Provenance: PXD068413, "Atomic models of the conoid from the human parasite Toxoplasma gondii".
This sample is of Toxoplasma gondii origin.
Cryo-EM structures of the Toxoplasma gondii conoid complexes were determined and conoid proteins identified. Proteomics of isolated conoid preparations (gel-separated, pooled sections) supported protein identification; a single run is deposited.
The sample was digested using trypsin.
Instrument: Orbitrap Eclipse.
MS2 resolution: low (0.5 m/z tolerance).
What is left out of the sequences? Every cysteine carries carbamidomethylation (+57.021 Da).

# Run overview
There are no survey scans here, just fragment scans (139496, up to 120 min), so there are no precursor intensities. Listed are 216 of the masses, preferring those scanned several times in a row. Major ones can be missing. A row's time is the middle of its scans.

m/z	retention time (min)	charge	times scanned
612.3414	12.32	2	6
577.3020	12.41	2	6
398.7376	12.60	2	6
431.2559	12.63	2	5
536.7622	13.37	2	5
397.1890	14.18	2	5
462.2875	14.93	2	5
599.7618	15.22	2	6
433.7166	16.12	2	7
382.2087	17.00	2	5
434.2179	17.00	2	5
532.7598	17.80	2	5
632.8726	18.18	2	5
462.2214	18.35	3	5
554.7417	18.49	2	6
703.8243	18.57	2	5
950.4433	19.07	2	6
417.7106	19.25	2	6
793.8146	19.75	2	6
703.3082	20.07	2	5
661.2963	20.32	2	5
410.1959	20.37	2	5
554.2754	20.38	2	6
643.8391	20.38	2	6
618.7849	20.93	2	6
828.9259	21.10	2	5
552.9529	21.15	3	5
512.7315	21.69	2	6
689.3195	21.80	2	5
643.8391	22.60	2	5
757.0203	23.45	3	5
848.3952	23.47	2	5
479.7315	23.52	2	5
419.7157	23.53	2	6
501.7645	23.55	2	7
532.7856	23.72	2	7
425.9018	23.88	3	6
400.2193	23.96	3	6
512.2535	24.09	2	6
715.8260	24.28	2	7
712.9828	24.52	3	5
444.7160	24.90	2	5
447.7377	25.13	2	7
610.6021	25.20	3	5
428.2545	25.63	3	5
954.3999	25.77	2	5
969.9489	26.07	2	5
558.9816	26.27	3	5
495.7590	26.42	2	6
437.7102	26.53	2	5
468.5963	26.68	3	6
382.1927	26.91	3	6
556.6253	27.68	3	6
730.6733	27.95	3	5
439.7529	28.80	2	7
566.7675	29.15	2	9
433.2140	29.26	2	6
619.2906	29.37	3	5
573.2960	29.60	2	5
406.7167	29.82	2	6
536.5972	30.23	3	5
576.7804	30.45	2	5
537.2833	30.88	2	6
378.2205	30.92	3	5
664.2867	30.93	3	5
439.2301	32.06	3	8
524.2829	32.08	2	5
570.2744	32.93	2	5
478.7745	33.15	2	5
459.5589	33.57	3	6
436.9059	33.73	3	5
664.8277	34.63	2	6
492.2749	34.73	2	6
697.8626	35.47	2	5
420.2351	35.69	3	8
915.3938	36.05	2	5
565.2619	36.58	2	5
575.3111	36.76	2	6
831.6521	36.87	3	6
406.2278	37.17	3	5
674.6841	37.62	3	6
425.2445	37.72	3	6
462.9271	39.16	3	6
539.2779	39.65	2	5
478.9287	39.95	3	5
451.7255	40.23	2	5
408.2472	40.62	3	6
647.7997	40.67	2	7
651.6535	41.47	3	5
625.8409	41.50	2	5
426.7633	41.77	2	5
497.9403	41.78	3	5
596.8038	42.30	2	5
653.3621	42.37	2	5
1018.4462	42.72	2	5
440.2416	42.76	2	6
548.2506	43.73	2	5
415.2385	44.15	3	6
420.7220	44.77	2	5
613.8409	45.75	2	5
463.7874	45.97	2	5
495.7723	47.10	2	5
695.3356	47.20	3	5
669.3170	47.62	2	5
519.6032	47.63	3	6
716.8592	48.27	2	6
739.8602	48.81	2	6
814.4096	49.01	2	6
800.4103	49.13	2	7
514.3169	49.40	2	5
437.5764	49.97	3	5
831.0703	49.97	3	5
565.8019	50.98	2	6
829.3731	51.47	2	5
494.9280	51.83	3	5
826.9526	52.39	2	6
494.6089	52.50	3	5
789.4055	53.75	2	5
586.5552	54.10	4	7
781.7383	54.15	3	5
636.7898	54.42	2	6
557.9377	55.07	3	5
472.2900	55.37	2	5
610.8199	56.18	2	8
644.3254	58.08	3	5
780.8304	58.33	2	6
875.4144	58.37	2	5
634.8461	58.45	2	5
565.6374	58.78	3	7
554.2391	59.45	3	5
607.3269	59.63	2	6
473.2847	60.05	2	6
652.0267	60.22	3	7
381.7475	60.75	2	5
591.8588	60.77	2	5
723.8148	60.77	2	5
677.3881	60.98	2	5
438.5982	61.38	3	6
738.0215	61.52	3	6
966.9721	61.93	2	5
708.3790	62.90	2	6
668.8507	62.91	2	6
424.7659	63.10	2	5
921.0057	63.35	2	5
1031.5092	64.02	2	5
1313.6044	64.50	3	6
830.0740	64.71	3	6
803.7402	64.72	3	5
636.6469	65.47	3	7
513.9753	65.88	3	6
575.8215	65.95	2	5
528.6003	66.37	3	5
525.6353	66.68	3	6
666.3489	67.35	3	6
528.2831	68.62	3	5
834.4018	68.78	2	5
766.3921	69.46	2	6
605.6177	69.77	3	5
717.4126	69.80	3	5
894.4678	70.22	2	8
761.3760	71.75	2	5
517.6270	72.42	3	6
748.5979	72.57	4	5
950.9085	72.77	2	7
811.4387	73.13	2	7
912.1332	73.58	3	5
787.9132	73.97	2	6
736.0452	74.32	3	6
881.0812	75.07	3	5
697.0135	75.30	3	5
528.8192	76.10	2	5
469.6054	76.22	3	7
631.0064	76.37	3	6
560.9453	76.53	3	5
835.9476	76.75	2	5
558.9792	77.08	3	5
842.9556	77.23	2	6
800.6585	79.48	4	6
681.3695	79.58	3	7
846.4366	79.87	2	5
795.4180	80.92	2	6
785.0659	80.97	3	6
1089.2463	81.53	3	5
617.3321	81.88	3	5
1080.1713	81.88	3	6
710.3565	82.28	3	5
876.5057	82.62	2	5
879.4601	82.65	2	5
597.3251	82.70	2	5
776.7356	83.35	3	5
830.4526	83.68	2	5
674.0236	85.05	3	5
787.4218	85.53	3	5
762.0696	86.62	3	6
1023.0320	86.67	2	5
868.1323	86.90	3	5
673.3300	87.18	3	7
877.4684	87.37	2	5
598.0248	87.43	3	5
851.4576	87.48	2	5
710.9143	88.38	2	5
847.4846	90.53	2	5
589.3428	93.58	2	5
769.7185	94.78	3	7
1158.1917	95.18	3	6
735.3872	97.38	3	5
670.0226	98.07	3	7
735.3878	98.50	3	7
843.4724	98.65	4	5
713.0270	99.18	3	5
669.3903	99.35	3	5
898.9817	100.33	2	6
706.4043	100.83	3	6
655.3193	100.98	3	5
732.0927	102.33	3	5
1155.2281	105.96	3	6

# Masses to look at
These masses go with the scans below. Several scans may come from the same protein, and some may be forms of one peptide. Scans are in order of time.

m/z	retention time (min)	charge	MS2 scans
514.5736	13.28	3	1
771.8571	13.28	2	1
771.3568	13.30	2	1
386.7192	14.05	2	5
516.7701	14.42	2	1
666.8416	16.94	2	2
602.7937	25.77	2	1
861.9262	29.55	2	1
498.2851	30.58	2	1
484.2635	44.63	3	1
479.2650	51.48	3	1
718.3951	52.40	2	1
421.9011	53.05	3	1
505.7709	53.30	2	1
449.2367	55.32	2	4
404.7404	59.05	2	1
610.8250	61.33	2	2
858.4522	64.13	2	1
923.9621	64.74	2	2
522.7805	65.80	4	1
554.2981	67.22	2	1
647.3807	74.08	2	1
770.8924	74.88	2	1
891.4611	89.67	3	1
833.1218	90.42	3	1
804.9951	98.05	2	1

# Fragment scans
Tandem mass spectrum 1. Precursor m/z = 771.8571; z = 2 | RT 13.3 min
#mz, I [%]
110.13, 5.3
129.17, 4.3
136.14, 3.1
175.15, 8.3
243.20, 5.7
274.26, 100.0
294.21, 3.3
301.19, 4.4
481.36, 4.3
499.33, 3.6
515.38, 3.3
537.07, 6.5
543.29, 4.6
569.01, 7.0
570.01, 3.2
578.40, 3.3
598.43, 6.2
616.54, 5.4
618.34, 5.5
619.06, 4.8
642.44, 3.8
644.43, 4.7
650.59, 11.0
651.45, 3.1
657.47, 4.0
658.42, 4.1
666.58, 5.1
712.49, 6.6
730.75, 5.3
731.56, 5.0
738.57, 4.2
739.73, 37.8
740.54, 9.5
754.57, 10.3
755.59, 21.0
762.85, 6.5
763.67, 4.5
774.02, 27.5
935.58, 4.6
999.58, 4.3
ID: LEYHNKDYNAM(ox)K with an M+1 precursor (prob. 0.99)
Fragment matches: y_2 at 294.21, y_5 at 642.44, y_8 at 999.58, y_9++ at 569.01, y_10++ at 650.59, b_2 at 243.20, b_4 at 543.29, b_5 at 657.47, y_1-H2O at 129.17, a_4 at 515.38, H immonium at 110.13, Y immonium at 136.14

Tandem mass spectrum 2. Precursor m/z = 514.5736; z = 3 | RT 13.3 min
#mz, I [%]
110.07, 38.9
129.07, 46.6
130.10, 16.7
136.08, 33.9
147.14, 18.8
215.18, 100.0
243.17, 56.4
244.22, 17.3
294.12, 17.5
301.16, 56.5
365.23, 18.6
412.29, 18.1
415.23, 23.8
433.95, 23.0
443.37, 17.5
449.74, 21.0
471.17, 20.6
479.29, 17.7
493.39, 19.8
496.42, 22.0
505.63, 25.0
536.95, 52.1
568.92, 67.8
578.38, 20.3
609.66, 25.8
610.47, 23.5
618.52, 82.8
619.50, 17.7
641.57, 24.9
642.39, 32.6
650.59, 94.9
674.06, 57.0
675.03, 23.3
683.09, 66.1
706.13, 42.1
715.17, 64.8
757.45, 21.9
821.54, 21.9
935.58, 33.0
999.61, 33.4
ID: LEYHNKDYNAM(ox)K (prob. 0.99)
Fragment matches: y_1 at 147.14, y_2 at 294.12, y_3 at 365.23, y_4 at 479.29, y_5 at 642.39, y_6 at 757.45, y_7++ at 443.37, y_8 at 999.61, y_9++ at 568.92, y_10++ at 650.59, y_11++ at 715.17, b_2 at 243.17, b_7+++ at 301.16, y_1-H2O at 129.07, y_10-H2O++ at 641.57, a_2 at 215.18, H immonium at 110.07, Y immonium at 136.08

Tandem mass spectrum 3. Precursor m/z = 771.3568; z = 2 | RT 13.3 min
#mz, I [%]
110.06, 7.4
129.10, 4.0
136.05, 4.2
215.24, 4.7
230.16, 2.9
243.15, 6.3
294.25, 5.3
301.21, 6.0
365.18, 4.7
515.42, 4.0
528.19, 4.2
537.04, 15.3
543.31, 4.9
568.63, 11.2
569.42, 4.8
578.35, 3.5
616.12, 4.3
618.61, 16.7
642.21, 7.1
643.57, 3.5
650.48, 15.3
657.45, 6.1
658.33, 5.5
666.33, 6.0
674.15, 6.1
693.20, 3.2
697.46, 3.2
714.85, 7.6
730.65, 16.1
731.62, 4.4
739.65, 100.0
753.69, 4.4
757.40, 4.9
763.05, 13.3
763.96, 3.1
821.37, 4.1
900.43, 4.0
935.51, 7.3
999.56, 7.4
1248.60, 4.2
The same neutral mass as scan 2, in a different charge state and at about the same time. Shared peaks include scan 2's y_2, y_3, y_5, y_6, y_8, y_9++, y_10++ and y_11++.
ID: LEYHNKDYNAM(ox)K (prob. 0.99)
Fragment matches: y_2 at 294.25, y_3 at 365.18, y_5 at 642.21, y_6 at 757.40, y_8 at 999.56, y_9++ at 568.63, y_10++ at 650.48, y_11++ at 714.85, b_2 at 243.15, b_4 at 543.31, b_5 at 657.45, b_7 at 900.43, b_10 at 1248.60, y_1-H2O at 129.10, a_2 at 215.24, a_4 at 515.42, H immonium at 110.06, Y immonium at 136.05

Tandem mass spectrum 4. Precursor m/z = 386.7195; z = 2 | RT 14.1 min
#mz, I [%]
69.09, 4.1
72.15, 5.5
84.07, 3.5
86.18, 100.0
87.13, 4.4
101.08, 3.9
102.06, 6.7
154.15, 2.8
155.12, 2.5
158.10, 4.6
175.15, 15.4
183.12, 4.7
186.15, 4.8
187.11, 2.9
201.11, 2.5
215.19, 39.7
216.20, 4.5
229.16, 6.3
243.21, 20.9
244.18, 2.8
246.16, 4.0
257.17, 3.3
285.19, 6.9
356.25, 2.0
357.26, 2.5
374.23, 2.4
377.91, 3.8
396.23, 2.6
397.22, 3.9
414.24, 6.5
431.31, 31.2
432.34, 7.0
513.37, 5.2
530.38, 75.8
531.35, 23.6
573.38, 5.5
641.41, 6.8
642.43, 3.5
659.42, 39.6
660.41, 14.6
ID: IEVGQAR (prob. 0.98)
Fragment matches: y_1 at 175.15, y_2 at 246.16, y_3 at 374.23, y_4 at 431.31, y_5 at 530.38, y_6 at 659.42, b_2 at 243.21, y_1-NH3 at 158.10, y_2-NH3 at 229.16, y_3-H2O at 356.25, y_3-NH3 at 357.26, y_4-NH3 at 414.24, y_5-NH3 at 513.37, y_6-H2O at 641.41, a_2 at 215.19, V immonium at 72.15, y_4 isotope at 432.34, y_5 isotope at 531.35, y_6 isotope at 660.41

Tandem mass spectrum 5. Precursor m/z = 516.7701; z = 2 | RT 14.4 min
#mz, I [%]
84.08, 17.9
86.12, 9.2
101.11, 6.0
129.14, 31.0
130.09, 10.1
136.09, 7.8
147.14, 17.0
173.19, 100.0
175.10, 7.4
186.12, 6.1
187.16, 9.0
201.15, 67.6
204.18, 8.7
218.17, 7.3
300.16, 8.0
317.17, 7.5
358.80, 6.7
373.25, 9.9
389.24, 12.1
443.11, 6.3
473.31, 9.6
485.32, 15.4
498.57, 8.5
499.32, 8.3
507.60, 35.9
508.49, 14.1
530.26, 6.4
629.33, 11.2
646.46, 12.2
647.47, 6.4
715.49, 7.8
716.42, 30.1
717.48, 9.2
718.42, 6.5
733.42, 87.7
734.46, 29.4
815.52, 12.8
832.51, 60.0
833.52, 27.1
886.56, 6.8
ID: SLVSQENAGK (prob. 0.98)
Fragment matches: y_1 at 147.14, y_2 at 204.18, y_4 at 389.24, y_6 at 646.46, y_7 at 733.42, y_8 at 832.51, y_9++ at 473.31, b_2 at 201.15, b_3 at 300.16, b_9 at 886.56, y_1-H2O at 129.14, y_2-H2O at 186.12, y_2-NH3 at 187.16, y_6-NH3 at 629.33, y_7-H2O at 715.49, y_8-NH3 at 815.52, a_2 at 173.19, precursor-H2O++ at 507.60, L/I immonium at 86.12, y_6 isotope at 647.47, y_7 isotope at 734.46, y_8 isotope at 833.52

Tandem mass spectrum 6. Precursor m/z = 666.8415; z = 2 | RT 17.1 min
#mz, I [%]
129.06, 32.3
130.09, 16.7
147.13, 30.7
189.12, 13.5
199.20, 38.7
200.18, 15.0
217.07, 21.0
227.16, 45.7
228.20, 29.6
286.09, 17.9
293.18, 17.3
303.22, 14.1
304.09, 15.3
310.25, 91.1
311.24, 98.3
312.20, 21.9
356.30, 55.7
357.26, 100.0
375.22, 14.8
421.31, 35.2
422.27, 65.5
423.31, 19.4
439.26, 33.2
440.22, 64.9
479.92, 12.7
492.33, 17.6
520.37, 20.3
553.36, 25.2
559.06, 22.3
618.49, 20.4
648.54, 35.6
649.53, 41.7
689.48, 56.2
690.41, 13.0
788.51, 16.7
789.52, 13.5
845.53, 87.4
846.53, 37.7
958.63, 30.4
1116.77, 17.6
ID: SESALGVAAEDRK (prob. 0.99)
Fragment matches: y_1 at 147.13, y_2 at 303.22, y_5 at 618.49, y_6 at 689.48, y_7 at 788.51, y_8 at 845.53, y_9 at 958.63, y_9++ at 479.92, y_11 at 1116.77, y_11++ at 559.06, b_2 at 217.07, b_3 at 304.09, b_4 at 375.22, y_1-H2O at 129.06, b_2-H2O at 199.20, b_3-H2O at 286.09, b_4-H2O at 357.26, a_2 at 189.12, y_6 isotope at 690.41, y_8 isotope at 846.53

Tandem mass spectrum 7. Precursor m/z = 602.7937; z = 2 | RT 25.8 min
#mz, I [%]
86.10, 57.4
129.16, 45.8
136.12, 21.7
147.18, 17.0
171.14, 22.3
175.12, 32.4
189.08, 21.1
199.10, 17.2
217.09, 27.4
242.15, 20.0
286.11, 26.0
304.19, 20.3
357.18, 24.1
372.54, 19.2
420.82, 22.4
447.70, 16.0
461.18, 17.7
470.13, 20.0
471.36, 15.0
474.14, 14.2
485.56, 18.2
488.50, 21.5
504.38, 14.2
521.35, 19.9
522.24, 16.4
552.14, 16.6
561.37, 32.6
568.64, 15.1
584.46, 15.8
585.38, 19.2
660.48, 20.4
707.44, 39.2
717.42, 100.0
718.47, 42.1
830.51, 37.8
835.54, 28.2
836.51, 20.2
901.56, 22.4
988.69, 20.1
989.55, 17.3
Compared with scan 6, this peptide measures about 128.10 Da lighter. The peaks in common include that scan's b_2 and b_3. Moved by the same mass: scan 6's y_2 to 175.12 (y_1 here), y_6 to 561.37 (y_5 here), y_7 to 660.48 (y_6 here), y_8 to 717.42 (y_7 here), y_9 to 830.51 (y_8 here).
ID: SESALGVAAEDR (prob. 0.99)
Fragment matches: y_1 at 175.12, y_5 at 561.37, y_6 at 660.48, y_7 at 717.42, y_8 at 830.51, y_9 at 901.56, y_10 at 988.69, b_2 at 217.09, b_3 at 304.19, b_5 at 488.50, b_2-H2O at 199.10, b_3-H2O at 286.11, b_4-H2O at 357.18, b_5-H2O at 470.13, a_2 at 189.08, L/I immonium at 86.10, y_7 isotope at 718.47

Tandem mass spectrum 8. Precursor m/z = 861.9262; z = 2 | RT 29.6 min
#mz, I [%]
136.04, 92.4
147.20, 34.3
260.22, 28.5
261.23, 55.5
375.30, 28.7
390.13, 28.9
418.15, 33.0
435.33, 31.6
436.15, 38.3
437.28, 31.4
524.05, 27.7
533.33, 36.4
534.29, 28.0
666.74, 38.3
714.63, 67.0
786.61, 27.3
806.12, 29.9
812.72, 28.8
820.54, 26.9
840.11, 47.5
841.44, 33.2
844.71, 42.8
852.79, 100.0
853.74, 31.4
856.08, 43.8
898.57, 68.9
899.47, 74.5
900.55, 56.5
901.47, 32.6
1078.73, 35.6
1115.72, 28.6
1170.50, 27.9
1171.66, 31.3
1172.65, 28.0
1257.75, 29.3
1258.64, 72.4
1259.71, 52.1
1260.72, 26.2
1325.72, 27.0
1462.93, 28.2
ID: IYEGVDSRLEYHNK (prob. 0.90)
Fragment matches: y_1 at 147.20, y_2 at 261.23, y_8++ at 524.05, b_11 at 1325.72, b_12 at 1462.93, b_2-NH3 at 260.22, precursor-H2O++ at 852.79, Y immonium at 136.04

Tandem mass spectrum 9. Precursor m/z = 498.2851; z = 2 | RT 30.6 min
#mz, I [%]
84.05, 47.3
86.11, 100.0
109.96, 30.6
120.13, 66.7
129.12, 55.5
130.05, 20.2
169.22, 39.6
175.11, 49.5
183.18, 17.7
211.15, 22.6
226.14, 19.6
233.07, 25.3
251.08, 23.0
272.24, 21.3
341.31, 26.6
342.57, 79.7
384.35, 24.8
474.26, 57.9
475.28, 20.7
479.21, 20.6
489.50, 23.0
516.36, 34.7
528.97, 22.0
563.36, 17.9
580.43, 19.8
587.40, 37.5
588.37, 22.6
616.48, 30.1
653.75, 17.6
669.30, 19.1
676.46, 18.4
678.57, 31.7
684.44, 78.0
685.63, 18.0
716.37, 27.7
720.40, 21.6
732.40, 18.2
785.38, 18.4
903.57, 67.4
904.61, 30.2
ID: LPTPAGGGLGR (prob. 0.85); alternatively anything else (prob. 0.15)
Fragment matches: y_1 at 175.11, y_6 at 516.36, y_7 at 587.40, y_8 at 684.44, y_9 at 785.38, b_2 at 211.15, a_2 at 183.18, y_4-H2O or y_9-H2O++ at 384.35, precursor-H2O++ at 489.50, y_8 isotope at 685.63

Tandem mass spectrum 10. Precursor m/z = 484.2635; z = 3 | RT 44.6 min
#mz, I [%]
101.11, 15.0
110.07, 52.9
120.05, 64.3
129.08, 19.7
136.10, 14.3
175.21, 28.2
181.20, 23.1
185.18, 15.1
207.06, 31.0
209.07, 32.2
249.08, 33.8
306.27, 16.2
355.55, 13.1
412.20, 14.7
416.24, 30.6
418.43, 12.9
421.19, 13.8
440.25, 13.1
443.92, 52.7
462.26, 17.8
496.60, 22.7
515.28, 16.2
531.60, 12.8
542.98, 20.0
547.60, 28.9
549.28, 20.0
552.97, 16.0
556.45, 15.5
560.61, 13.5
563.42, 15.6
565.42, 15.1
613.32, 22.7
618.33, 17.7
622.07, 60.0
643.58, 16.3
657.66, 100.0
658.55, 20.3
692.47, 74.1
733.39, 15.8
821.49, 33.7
ID: HAIQDILEEARR (prob. 0.99)
Fragment matches: y_1 at 175.21, y_7++ at 443.92, y_10++ at 622.07, y_11++ at 657.66, b_2 at 209.07, y_9-H2O++ at 556.45, a_2 at 181.20, y_9++ or b_5 at 565.42, H immonium at 110.07

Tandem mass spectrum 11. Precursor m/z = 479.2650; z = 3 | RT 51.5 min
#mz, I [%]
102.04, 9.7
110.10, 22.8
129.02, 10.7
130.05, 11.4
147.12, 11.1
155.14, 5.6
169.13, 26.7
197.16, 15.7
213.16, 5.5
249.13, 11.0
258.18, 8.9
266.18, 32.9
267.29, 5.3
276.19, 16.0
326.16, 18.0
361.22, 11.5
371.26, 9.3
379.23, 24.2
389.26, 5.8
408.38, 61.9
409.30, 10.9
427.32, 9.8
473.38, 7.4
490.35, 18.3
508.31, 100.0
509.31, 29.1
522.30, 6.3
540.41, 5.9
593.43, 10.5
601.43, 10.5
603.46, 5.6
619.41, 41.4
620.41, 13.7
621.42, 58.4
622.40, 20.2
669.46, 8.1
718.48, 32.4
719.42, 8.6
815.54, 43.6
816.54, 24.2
ID: HQLEIPVETIEK (prob. 0.99)
Fragment matches: y_1 at 147.12, y_2 at 276.19, y_3 at 389.26, y_4 at 490.35, y_5 at 619.41, y_7 at 815.54, y_7++ at 408.38, b_2 at 266.18, b_3 at 379.23, b_4 at 508.31, b_5 at 621.42, y_2-H2O at 258.18, y_3-H2O at 371.26, y_5-H2O at 601.43, b_2-NH3 at 249.13, b_3-H2O at 361.22, b_5-H2O at 603.46, a_5 at 593.43, y_6 or b_6 at 718.48, H immonium at 110.10, b_4 isotope at 509.31, y_5 isotope at 620.41, b_5 isotope at 622.40, y_7 isotope at 816.54

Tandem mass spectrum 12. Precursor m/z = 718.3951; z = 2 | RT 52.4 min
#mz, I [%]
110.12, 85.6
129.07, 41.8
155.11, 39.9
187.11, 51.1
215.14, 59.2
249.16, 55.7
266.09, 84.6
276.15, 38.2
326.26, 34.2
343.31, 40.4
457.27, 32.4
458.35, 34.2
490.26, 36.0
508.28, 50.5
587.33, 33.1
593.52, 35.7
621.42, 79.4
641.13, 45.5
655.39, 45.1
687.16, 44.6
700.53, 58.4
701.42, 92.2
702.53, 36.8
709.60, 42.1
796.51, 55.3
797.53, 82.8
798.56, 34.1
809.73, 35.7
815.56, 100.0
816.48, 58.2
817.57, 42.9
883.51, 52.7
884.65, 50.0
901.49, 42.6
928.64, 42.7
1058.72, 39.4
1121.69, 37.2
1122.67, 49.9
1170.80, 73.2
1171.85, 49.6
The same neutral mass as scan 11, in a different charge state. Shared peaks include scan 11's b_2, b_4, b_5, y_2 and y_7.
ID: HQLEIPVETIEK (prob. 0.99)
Fragment matches: y_2 at 276.15, y_7 at 815.56, y_8 at 928.64, y_10 at 1170.80, b_2 at 266.09, b_4 at 508.28, b_5 at 621.42, b_2-NH3 at 249.16, y_4 or b_4-H2O at 490.26, precursor-H2O++ at 709.60, y_7 isotope at 816.48, y_10 isotope at 1171.85

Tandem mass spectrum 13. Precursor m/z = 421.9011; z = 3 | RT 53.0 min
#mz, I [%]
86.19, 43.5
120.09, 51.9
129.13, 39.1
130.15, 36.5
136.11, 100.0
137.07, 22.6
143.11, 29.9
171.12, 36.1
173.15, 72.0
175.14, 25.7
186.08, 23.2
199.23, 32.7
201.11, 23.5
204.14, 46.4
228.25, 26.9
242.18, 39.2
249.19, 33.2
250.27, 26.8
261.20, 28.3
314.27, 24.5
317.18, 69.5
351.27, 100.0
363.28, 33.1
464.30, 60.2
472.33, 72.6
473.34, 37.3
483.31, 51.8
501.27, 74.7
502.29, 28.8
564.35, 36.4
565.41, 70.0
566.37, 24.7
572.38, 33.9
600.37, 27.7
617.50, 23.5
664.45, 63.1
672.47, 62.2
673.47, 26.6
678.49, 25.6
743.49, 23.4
ID: RCPSVSLLFGK (prob. 0.95)
Fragment matches: y_2 at 204.14, y_3 at 351.27, y_4 at 464.30, y_6 at 664.45, b_2 at 317.18, b_4 at 501.27, b_5 at 600.37, y_2-H2O at 186.08, a_1 or y_1-H2O at 129.13, L/I immonium at 86.19, F immonium at 120.09, b_4 isotope at 502.29

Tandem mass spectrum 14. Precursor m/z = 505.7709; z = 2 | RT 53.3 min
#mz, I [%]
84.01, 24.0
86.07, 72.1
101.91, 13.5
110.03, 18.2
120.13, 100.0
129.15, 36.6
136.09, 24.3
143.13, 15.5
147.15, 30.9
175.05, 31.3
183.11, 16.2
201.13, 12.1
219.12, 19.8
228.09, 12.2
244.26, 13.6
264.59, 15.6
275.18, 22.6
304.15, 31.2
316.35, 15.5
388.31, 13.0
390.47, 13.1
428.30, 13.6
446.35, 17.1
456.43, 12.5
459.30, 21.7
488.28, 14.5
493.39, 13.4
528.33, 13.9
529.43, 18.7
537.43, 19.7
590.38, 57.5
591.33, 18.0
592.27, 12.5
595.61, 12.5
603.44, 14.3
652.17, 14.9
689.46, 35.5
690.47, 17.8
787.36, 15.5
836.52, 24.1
ID: SSFVMAIAGK (prob. 0.99)
Fragment matches: y_3 at 275.18, y_4 at 388.31, y_5 at 459.30, y_6 at 590.38, y_7 at 689.46, y_8 at 836.52, b_2 at 175.05, y_1-H2O at 129.15, b_3-H2O at 304.15, y_1 or a_2 at 147.15, L/I immonium at 86.07, F immonium at 120.13, y_6 isotope at 591.33, y_7 isotope at 690.47

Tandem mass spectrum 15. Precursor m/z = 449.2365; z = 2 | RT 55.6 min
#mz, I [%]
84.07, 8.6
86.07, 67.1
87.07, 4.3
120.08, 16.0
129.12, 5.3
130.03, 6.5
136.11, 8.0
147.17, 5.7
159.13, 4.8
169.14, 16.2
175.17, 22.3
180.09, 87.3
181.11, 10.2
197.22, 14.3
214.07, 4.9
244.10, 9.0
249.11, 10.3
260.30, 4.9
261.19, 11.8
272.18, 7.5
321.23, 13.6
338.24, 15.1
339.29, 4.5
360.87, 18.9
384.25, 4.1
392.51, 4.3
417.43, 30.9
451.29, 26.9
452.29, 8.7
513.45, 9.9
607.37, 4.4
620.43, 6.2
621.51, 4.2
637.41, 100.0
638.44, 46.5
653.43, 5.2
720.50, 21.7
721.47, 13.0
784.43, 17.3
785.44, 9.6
ID: no confident match

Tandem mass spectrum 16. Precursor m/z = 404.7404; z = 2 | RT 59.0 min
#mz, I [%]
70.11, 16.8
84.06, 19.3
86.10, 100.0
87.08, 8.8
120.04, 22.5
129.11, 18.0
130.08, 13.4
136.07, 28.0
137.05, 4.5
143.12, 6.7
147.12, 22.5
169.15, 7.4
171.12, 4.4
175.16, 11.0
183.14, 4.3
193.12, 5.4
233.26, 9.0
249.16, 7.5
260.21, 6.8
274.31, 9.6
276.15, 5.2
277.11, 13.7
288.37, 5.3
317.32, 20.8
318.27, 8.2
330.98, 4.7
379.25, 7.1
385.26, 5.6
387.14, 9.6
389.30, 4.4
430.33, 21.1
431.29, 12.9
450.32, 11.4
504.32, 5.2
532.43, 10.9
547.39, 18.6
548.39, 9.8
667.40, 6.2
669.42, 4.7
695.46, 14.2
ID: no reliable match

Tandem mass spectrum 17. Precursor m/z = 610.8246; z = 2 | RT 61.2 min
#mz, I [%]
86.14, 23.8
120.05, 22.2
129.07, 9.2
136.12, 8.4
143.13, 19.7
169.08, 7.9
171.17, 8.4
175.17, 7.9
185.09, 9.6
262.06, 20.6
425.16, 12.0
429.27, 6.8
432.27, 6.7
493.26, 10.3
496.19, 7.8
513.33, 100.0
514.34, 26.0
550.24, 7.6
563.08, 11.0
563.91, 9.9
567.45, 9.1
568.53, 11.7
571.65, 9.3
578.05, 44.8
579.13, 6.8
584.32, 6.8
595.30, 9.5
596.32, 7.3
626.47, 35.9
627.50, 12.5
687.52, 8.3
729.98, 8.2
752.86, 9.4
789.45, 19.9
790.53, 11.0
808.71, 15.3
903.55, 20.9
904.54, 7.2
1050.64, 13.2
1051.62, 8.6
ID: AVFNYIPSPGR (prob. 0.99)
Fragment matches: y_1 at 175.17, y_5 at 513.33, y_6 at 626.47, y_7 at 789.45, y_8 at 903.55, y_9 at 1050.64, b_2 at 171.17, b_4 at 432.27, b_5 at 595.30, y_5-NH3 at 496.19, a_2 at 143.13, L/I immonium at 86.14, F immonium at 120.05, Y immonium at 136.12, y_5 isotope at 514.34, y_6 isotope at 627.50, y_7 isotope at 790.53, y_8 isotope at 904.54, y_9 isotope at 1051.62

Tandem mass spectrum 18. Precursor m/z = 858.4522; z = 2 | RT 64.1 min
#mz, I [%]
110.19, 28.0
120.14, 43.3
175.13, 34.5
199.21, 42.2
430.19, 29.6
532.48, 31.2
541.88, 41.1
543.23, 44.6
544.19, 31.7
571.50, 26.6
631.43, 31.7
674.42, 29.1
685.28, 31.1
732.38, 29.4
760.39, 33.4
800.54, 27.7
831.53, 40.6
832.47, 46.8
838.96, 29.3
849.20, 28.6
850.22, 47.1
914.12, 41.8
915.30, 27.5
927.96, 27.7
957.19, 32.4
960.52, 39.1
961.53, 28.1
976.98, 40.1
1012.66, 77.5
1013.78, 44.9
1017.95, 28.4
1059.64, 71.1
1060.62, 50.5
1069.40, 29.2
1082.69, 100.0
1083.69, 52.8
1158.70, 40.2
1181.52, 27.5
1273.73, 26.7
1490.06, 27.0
ID: LLSGDAVVEASELQQR with an M+1 precursor (prob. 0.90)
Fragment matches: y_1 at 175.13, y_6 at 760.39, y_7 at 831.53, y_8 at 960.52, y_9 at 1059.64, y_10 at 1158.70, a_2 at 199.21, precursor-H2O++ at 849.20, y_8 isotope at 961.53, y_9 isotope at 1060.62

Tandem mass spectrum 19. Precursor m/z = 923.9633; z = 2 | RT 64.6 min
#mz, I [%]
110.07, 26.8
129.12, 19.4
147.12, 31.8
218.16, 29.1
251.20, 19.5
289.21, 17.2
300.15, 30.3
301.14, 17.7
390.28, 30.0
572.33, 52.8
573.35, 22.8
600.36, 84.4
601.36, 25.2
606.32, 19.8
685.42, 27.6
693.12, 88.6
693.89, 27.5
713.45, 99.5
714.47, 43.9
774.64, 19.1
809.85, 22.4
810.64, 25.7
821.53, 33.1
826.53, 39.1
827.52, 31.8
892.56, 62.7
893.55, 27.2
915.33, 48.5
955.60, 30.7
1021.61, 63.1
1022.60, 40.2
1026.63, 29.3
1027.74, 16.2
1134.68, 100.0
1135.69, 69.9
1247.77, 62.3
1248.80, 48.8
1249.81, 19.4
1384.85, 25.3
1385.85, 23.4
ID: LDAYHLLEASQSETAAK (prob. 0.99)
Fragment matches: y_1 at 147.12, y_2 at 218.16, y_3 at 289.21, y_4 at 390.28, y_6 at 606.32, y_8 at 821.53, y_9 at 892.56, y_10 at 1021.61, y_11 at 1134.68, y_12 at 1247.77, y_13 at 1384.85, y_13++ at 693.12, y_14++ at 774.64, y_15++ at 809.85, b_3 at 300.15, b_5 at 600.36, b_6 at 713.45, b_7 at 826.53, b_8 at 955.60, b_9 at 1026.63, y_1-H2O at 129.12, a_5 at 572.33, a_6 at 685.42, precursor-H2O++ at 915.33, H immonium at 110.07, b_5 isotope at 601.36, b_6 isotope at 714.47, y_9 isotope at 893.55, y_10 isotope at 1022.60, b_9 isotope at 1027.74, y_11 isotope at 1135.69, y_12 isotope at 1248.80, y_13 isotope at 1385.85

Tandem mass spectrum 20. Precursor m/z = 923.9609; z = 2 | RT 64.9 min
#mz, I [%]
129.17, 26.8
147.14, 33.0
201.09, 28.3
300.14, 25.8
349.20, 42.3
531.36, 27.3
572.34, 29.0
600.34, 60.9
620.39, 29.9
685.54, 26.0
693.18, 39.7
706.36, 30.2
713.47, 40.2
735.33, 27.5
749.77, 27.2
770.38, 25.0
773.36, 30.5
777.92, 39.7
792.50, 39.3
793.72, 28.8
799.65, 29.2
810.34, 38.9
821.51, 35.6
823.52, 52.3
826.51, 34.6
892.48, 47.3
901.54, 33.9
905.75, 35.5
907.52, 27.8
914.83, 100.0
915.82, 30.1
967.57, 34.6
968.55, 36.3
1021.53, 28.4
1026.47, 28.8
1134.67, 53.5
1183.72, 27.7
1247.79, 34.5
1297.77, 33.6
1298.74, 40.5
Same precursor as scan 19 and at about the same time. The peaks in common include scan 19's b_9, y_1, y_8, y_9, y_10, y_11, y_12 and y_13++.
ID: LDAYHLLEASQSETAAK (prob. 0.99)
Fragment matches: y_1 at 147.14, y_8 at 821.51, y_9 at 892.48, y_10 at 1021.53, y_11 at 1134.67, y_12 at 1247.79, y_13++ at 693.18, b_3 at 300.14, b_5 at 600.34, b_6 at 713.47, b_7 at 826.51, b_9 at 1026.47, y_1-H2O at 129.17, a_5 at 572.34, a_6 at 685.54, a_2 or y_2-NH3 at 201.09, precursor-H2O++ at 914.83

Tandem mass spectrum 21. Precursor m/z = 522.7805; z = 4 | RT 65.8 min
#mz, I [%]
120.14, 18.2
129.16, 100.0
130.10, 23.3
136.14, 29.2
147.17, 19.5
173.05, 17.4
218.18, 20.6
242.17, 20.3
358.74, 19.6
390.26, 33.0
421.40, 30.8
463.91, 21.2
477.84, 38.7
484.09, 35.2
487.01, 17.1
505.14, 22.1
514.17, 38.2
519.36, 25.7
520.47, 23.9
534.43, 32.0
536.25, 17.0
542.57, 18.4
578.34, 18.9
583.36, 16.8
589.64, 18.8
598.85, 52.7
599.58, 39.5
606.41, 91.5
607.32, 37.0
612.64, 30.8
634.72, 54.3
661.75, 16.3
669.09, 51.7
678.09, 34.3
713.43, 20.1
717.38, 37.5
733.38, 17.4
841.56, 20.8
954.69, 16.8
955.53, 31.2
Compared with scan 19, this peptide measures about 241.18 Da heavier. Shared peaks include scan 19's y_1, y_2, y_4 and y_6. Shifted by that mass: scan 19's b_5 to 841.56 (b_7 here), b_6 to 954.69 (b_8 here).
ID: LKLDAYHLLEASQSETAAK (prob. 0.99)
Fragment matches: y_1 at 147.17, y_2 at 218.18, y_4 at 390.26, y_5 at 519.36, y_6 at 606.41, b_2 at 242.17, b_7 at 841.56, b_7++ at 421.40, b_8 at 954.69, b_8++ at 477.84, b_9++ at 534.43, b_10++ at 598.85, b_11++ at 634.72, b_12++ at 678.09, y_1-H2O at 129.16, y_7-NH3 at 717.38, b_12-H2O++ at 669.09, Y immonium at 136.14, y_6 isotope at 607.32

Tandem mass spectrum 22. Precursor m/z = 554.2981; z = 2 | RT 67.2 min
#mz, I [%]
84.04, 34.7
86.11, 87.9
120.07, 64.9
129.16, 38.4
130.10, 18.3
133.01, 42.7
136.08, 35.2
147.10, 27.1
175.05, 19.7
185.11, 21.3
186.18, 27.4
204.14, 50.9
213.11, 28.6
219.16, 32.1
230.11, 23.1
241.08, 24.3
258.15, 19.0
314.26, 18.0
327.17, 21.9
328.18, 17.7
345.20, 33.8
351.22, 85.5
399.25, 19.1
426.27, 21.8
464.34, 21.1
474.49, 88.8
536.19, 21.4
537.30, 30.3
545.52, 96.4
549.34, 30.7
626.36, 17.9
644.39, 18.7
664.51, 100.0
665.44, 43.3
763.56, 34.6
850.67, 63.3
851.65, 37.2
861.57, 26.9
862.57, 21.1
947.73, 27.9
Relative to scan 13, the neutral mass is about 156.10 Da lighter. Shared peaks include scan 13's y_2, y_3, y_4 and y_6. Moved by the same mass: that scan's b_4 to 345.20 (b_3 here).
ID: CPSVSLLFGK (prob. 0.99)
Fragment matches: y_1 at 147.10, y_2 at 204.14, y_3 at 351.22, y_4 at 464.34, y_6 at 664.51, y_7 at 763.56, y_8 at 850.67, y_9 at 947.73, y_9++ at 474.49, b_2 at 258.15, b_3 at 345.20, b_6 at 644.39, y_1-H2O at 129.16, y_2-H2O at 186.18, b_3-H2O at 327.17, b_4-H2O at 426.27, b_6-H2O at 626.36, a_1 at 133.01, a_2 at 230.11, precursor-H2O++ at 545.52, L/I immonium at 86.11, F immonium at 120.07, y_6 isotope at 665.44, y_8 isotope at 851.65

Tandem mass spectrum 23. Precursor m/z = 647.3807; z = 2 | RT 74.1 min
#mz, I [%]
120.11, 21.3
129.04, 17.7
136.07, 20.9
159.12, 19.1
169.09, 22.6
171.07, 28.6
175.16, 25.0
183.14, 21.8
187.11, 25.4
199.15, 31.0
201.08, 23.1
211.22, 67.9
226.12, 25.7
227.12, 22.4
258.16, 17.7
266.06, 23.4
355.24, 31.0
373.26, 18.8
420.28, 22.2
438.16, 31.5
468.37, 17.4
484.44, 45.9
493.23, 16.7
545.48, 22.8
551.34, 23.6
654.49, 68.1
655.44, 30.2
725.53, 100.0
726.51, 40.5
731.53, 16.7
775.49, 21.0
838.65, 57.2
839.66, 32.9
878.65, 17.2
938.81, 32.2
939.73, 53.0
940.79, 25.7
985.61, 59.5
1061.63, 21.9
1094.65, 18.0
ID: EGPATLAGLPLVR (prob. 0.99)
Fragment matches: y_1 at 175.16, y_4 at 484.44, y_6 at 654.49, y_7 at 725.53, y_8 at 838.65, y_9 at 939.73, b_2 at 187.11, b_4 at 355.24, y_11-H2O++ at 545.48, b_2-H2O at 169.09, b_3-H2O at 266.06, b_6-H2O at 551.34, a_2 at 159.12, y_6 isotope at 655.44, y_7 isotope at 726.51, y_8 isotope at 839.66, y_9 isotope at 940.79

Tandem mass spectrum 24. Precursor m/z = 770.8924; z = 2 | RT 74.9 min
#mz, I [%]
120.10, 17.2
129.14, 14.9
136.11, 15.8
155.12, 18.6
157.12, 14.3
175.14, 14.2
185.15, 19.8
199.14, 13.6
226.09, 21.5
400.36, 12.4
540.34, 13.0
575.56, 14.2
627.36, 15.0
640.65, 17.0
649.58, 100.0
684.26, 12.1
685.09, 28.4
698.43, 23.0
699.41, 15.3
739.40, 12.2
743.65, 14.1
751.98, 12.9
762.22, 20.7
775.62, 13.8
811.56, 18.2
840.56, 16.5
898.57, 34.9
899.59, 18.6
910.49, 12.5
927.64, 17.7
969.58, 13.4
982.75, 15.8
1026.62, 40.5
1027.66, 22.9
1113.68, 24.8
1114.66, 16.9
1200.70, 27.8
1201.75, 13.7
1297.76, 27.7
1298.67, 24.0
ID: ATAPSSGASLASFFAR (prob. 0.99)
Fragment matches: y_1 at 175.14, y_4 at 540.34, y_5 at 627.36, y_6 at 698.43, y_7 at 811.56, y_8 at 898.57, y_9 at 969.58, y_10 at 1026.62, y_11 at 1113.68, y_12 at 1200.70, y_13 at 1297.76, y_13++ at 649.58, y_14++ at 685.09, y_1-H2O at 157.12, b_2-H2O at 155.12, a_5 at 400.36, precursor-H2O++ at 762.22, F immonium at 120.10, y_8 isotope at 899.59, y_10 isotope at 1027.66, y_11 isotope at 1114.66, y_12 isotope at 1201.75, y_13 isotope at 1298.67

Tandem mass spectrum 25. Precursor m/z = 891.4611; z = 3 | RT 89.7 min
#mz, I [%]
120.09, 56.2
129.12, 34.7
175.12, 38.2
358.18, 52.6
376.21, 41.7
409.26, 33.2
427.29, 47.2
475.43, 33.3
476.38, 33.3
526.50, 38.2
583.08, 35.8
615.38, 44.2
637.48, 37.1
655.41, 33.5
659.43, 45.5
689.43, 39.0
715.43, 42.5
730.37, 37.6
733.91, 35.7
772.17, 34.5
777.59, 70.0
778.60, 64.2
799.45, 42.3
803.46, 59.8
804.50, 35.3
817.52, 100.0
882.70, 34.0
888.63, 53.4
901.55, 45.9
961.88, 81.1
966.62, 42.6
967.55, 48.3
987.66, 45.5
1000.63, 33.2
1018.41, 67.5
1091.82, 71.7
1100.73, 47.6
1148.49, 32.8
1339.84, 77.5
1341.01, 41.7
ID: AQGTPLSPSSQQAM(ox)TALVASALAAAASR (prob. 0.90)
Fragment matches: y_1 at 175.12, y_5 at 475.43, y_7 at 659.43, y_8 at 730.37, y_9 at 817.52, y_9++ at 409.26, y_10 at 888.63, y_11 at 987.66, y_12 at 1100.73, b_4 at 358.18, b_7 at 655.41

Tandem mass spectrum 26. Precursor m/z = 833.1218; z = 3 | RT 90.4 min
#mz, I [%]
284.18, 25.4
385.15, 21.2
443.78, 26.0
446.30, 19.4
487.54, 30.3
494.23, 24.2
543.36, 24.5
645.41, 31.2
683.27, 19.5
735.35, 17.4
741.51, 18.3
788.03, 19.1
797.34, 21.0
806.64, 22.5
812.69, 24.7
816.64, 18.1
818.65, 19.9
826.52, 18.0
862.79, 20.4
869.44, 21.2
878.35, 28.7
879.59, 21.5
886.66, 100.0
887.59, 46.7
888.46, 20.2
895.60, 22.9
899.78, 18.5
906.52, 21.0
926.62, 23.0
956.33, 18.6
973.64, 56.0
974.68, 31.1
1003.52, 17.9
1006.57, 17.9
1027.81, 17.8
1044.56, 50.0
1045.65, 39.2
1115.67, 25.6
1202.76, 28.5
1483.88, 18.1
ID: GLLATSSPSLSPALSAASPETLSALR (prob. 0.90)
Fragment matches: y_4 at 446.30, y_8 at 886.66, y_8++ at 443.78, y_9 at 973.64, y_9++ at 487.54, y_10 at 1044.56, y_11 at 1115.67, y_12 at 1202.76, y_15 at 1483.88, b_3 at 284.18, b_6 at 543.36, b_18++ at 806.64, y_8-NH3 at 869.44, y_8 isotope at 887.59, y_9 isotope at 974.68, y_10 isotope at 1045.65

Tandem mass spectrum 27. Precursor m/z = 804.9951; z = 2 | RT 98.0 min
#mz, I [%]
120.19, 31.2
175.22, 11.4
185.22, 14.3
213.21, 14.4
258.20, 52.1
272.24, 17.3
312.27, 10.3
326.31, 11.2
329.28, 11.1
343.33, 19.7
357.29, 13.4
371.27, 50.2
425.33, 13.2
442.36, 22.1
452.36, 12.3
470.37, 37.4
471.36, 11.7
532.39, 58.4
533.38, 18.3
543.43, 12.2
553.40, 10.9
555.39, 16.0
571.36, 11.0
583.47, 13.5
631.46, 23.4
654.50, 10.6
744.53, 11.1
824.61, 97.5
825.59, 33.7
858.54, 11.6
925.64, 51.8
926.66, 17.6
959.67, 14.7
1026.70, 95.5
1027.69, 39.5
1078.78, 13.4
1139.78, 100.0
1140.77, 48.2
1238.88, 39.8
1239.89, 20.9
ID: unknown

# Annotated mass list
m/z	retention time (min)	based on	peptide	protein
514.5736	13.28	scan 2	LEYHNKDYNAM(ox)K	Uncharacterized protein (A0A125YKF9)
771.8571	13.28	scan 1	LEYHNKDYNAM(ox)K with an M+1 precursor	Uncharacterized protein (A0A125YKF9)
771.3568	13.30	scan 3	LEYHNKDYNAM(ox)K	Uncharacterized protein (A0A125YKF9)
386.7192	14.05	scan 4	IEVGQAR	Uncharacterized protein (A0A125YKF9)
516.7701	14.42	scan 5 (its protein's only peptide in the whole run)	SLVSQENAGK	Copper transport protein (A0A7J6JWJ9) (rests on one peptide)
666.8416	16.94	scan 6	SESALGVAAEDRK	BCS1 family isoform 9, putative (S8F6Y6)
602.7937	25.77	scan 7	SESALGVAAEDR	BCS1 family isoform 9, putative (S8F6Y6)
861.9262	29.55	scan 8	IYEGVDSRLEYHNK	Uncharacterized protein (A0A125YKF9)
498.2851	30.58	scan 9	LPTPAGGGLGR	AP2VIII2
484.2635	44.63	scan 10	HAIQDILEEARR	BCS1 family isoform 9, putative (S8F6Y6)
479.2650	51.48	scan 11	HQLEIPVETIEK	Uncharacterized protein (A0A125YKF9)
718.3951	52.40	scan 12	HQLEIPVETIEK	Uncharacterized protein (A0A125YKF9)
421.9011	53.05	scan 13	RCPSVSLLFGK	Uncharacterized protein (A0A125YKF9)
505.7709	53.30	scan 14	SSFVMAIAGK	BCS1 family isoform 9, putative (S8F6Y6)
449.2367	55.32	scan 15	unassigned	-
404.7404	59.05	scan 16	unassigned	-
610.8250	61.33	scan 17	AVFNYIPSPGR	BCS1 family isoform 9, putative (S8F6Y6)
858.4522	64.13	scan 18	LLSGDAVVEASELQQR with an M+1 precursor	AP2VIII2
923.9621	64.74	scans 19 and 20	LDAYHLLEASQSETAAK	Uncharacterized protein (A0A125YKF9)
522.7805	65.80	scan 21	LKLDAYHLLEASQSETAAK	Uncharacterized protein (A0A125YKF9)
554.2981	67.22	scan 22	CPSVSLLFGK	Uncharacterized protein (A0A125YKF9)
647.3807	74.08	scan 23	EGPATLAGLPLVR	AP2VIII2
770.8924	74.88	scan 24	ATAPSSGASLASFFAR	AP2VIII2
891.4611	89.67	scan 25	AQGTPLSPSSQQAM(ox)TALVASALAAAASR	AP2VIII2
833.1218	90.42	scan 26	GLLATSSPSLSPALSAASPETLSALR	AP2VIII2
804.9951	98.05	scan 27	unassigned	-

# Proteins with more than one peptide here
- Scans 1, 2, 3, 4, 8, 11, 12, 13, 19, 20, 21 and 22: 8 peptides of Uncharacterized protein (TGME49_245450, A0A125YKF9). These scans cover residues 8-18, 24-62 and 69-87 of its 134 residues.
- Scans 6, 7, 10, 14 and 17: 5 peptides of BCS1 family isoform 9, putative (TGME49_243490, S8F6Y6). These scans cover residues 143-153, 195-206, 287-296 and 341-353 of its 533 residues.
- Scans 9, 18, 23, 24, 25 and 26: 6 peptides of AP2 domain transcription factor AP2VIII-2 (AP2VIII2, S8GJZ9). These scans cover residues 391-406, 793-808, 1564-1576, 2159-2186, 2260-2270 and 2286-2311 of its 2503 residues.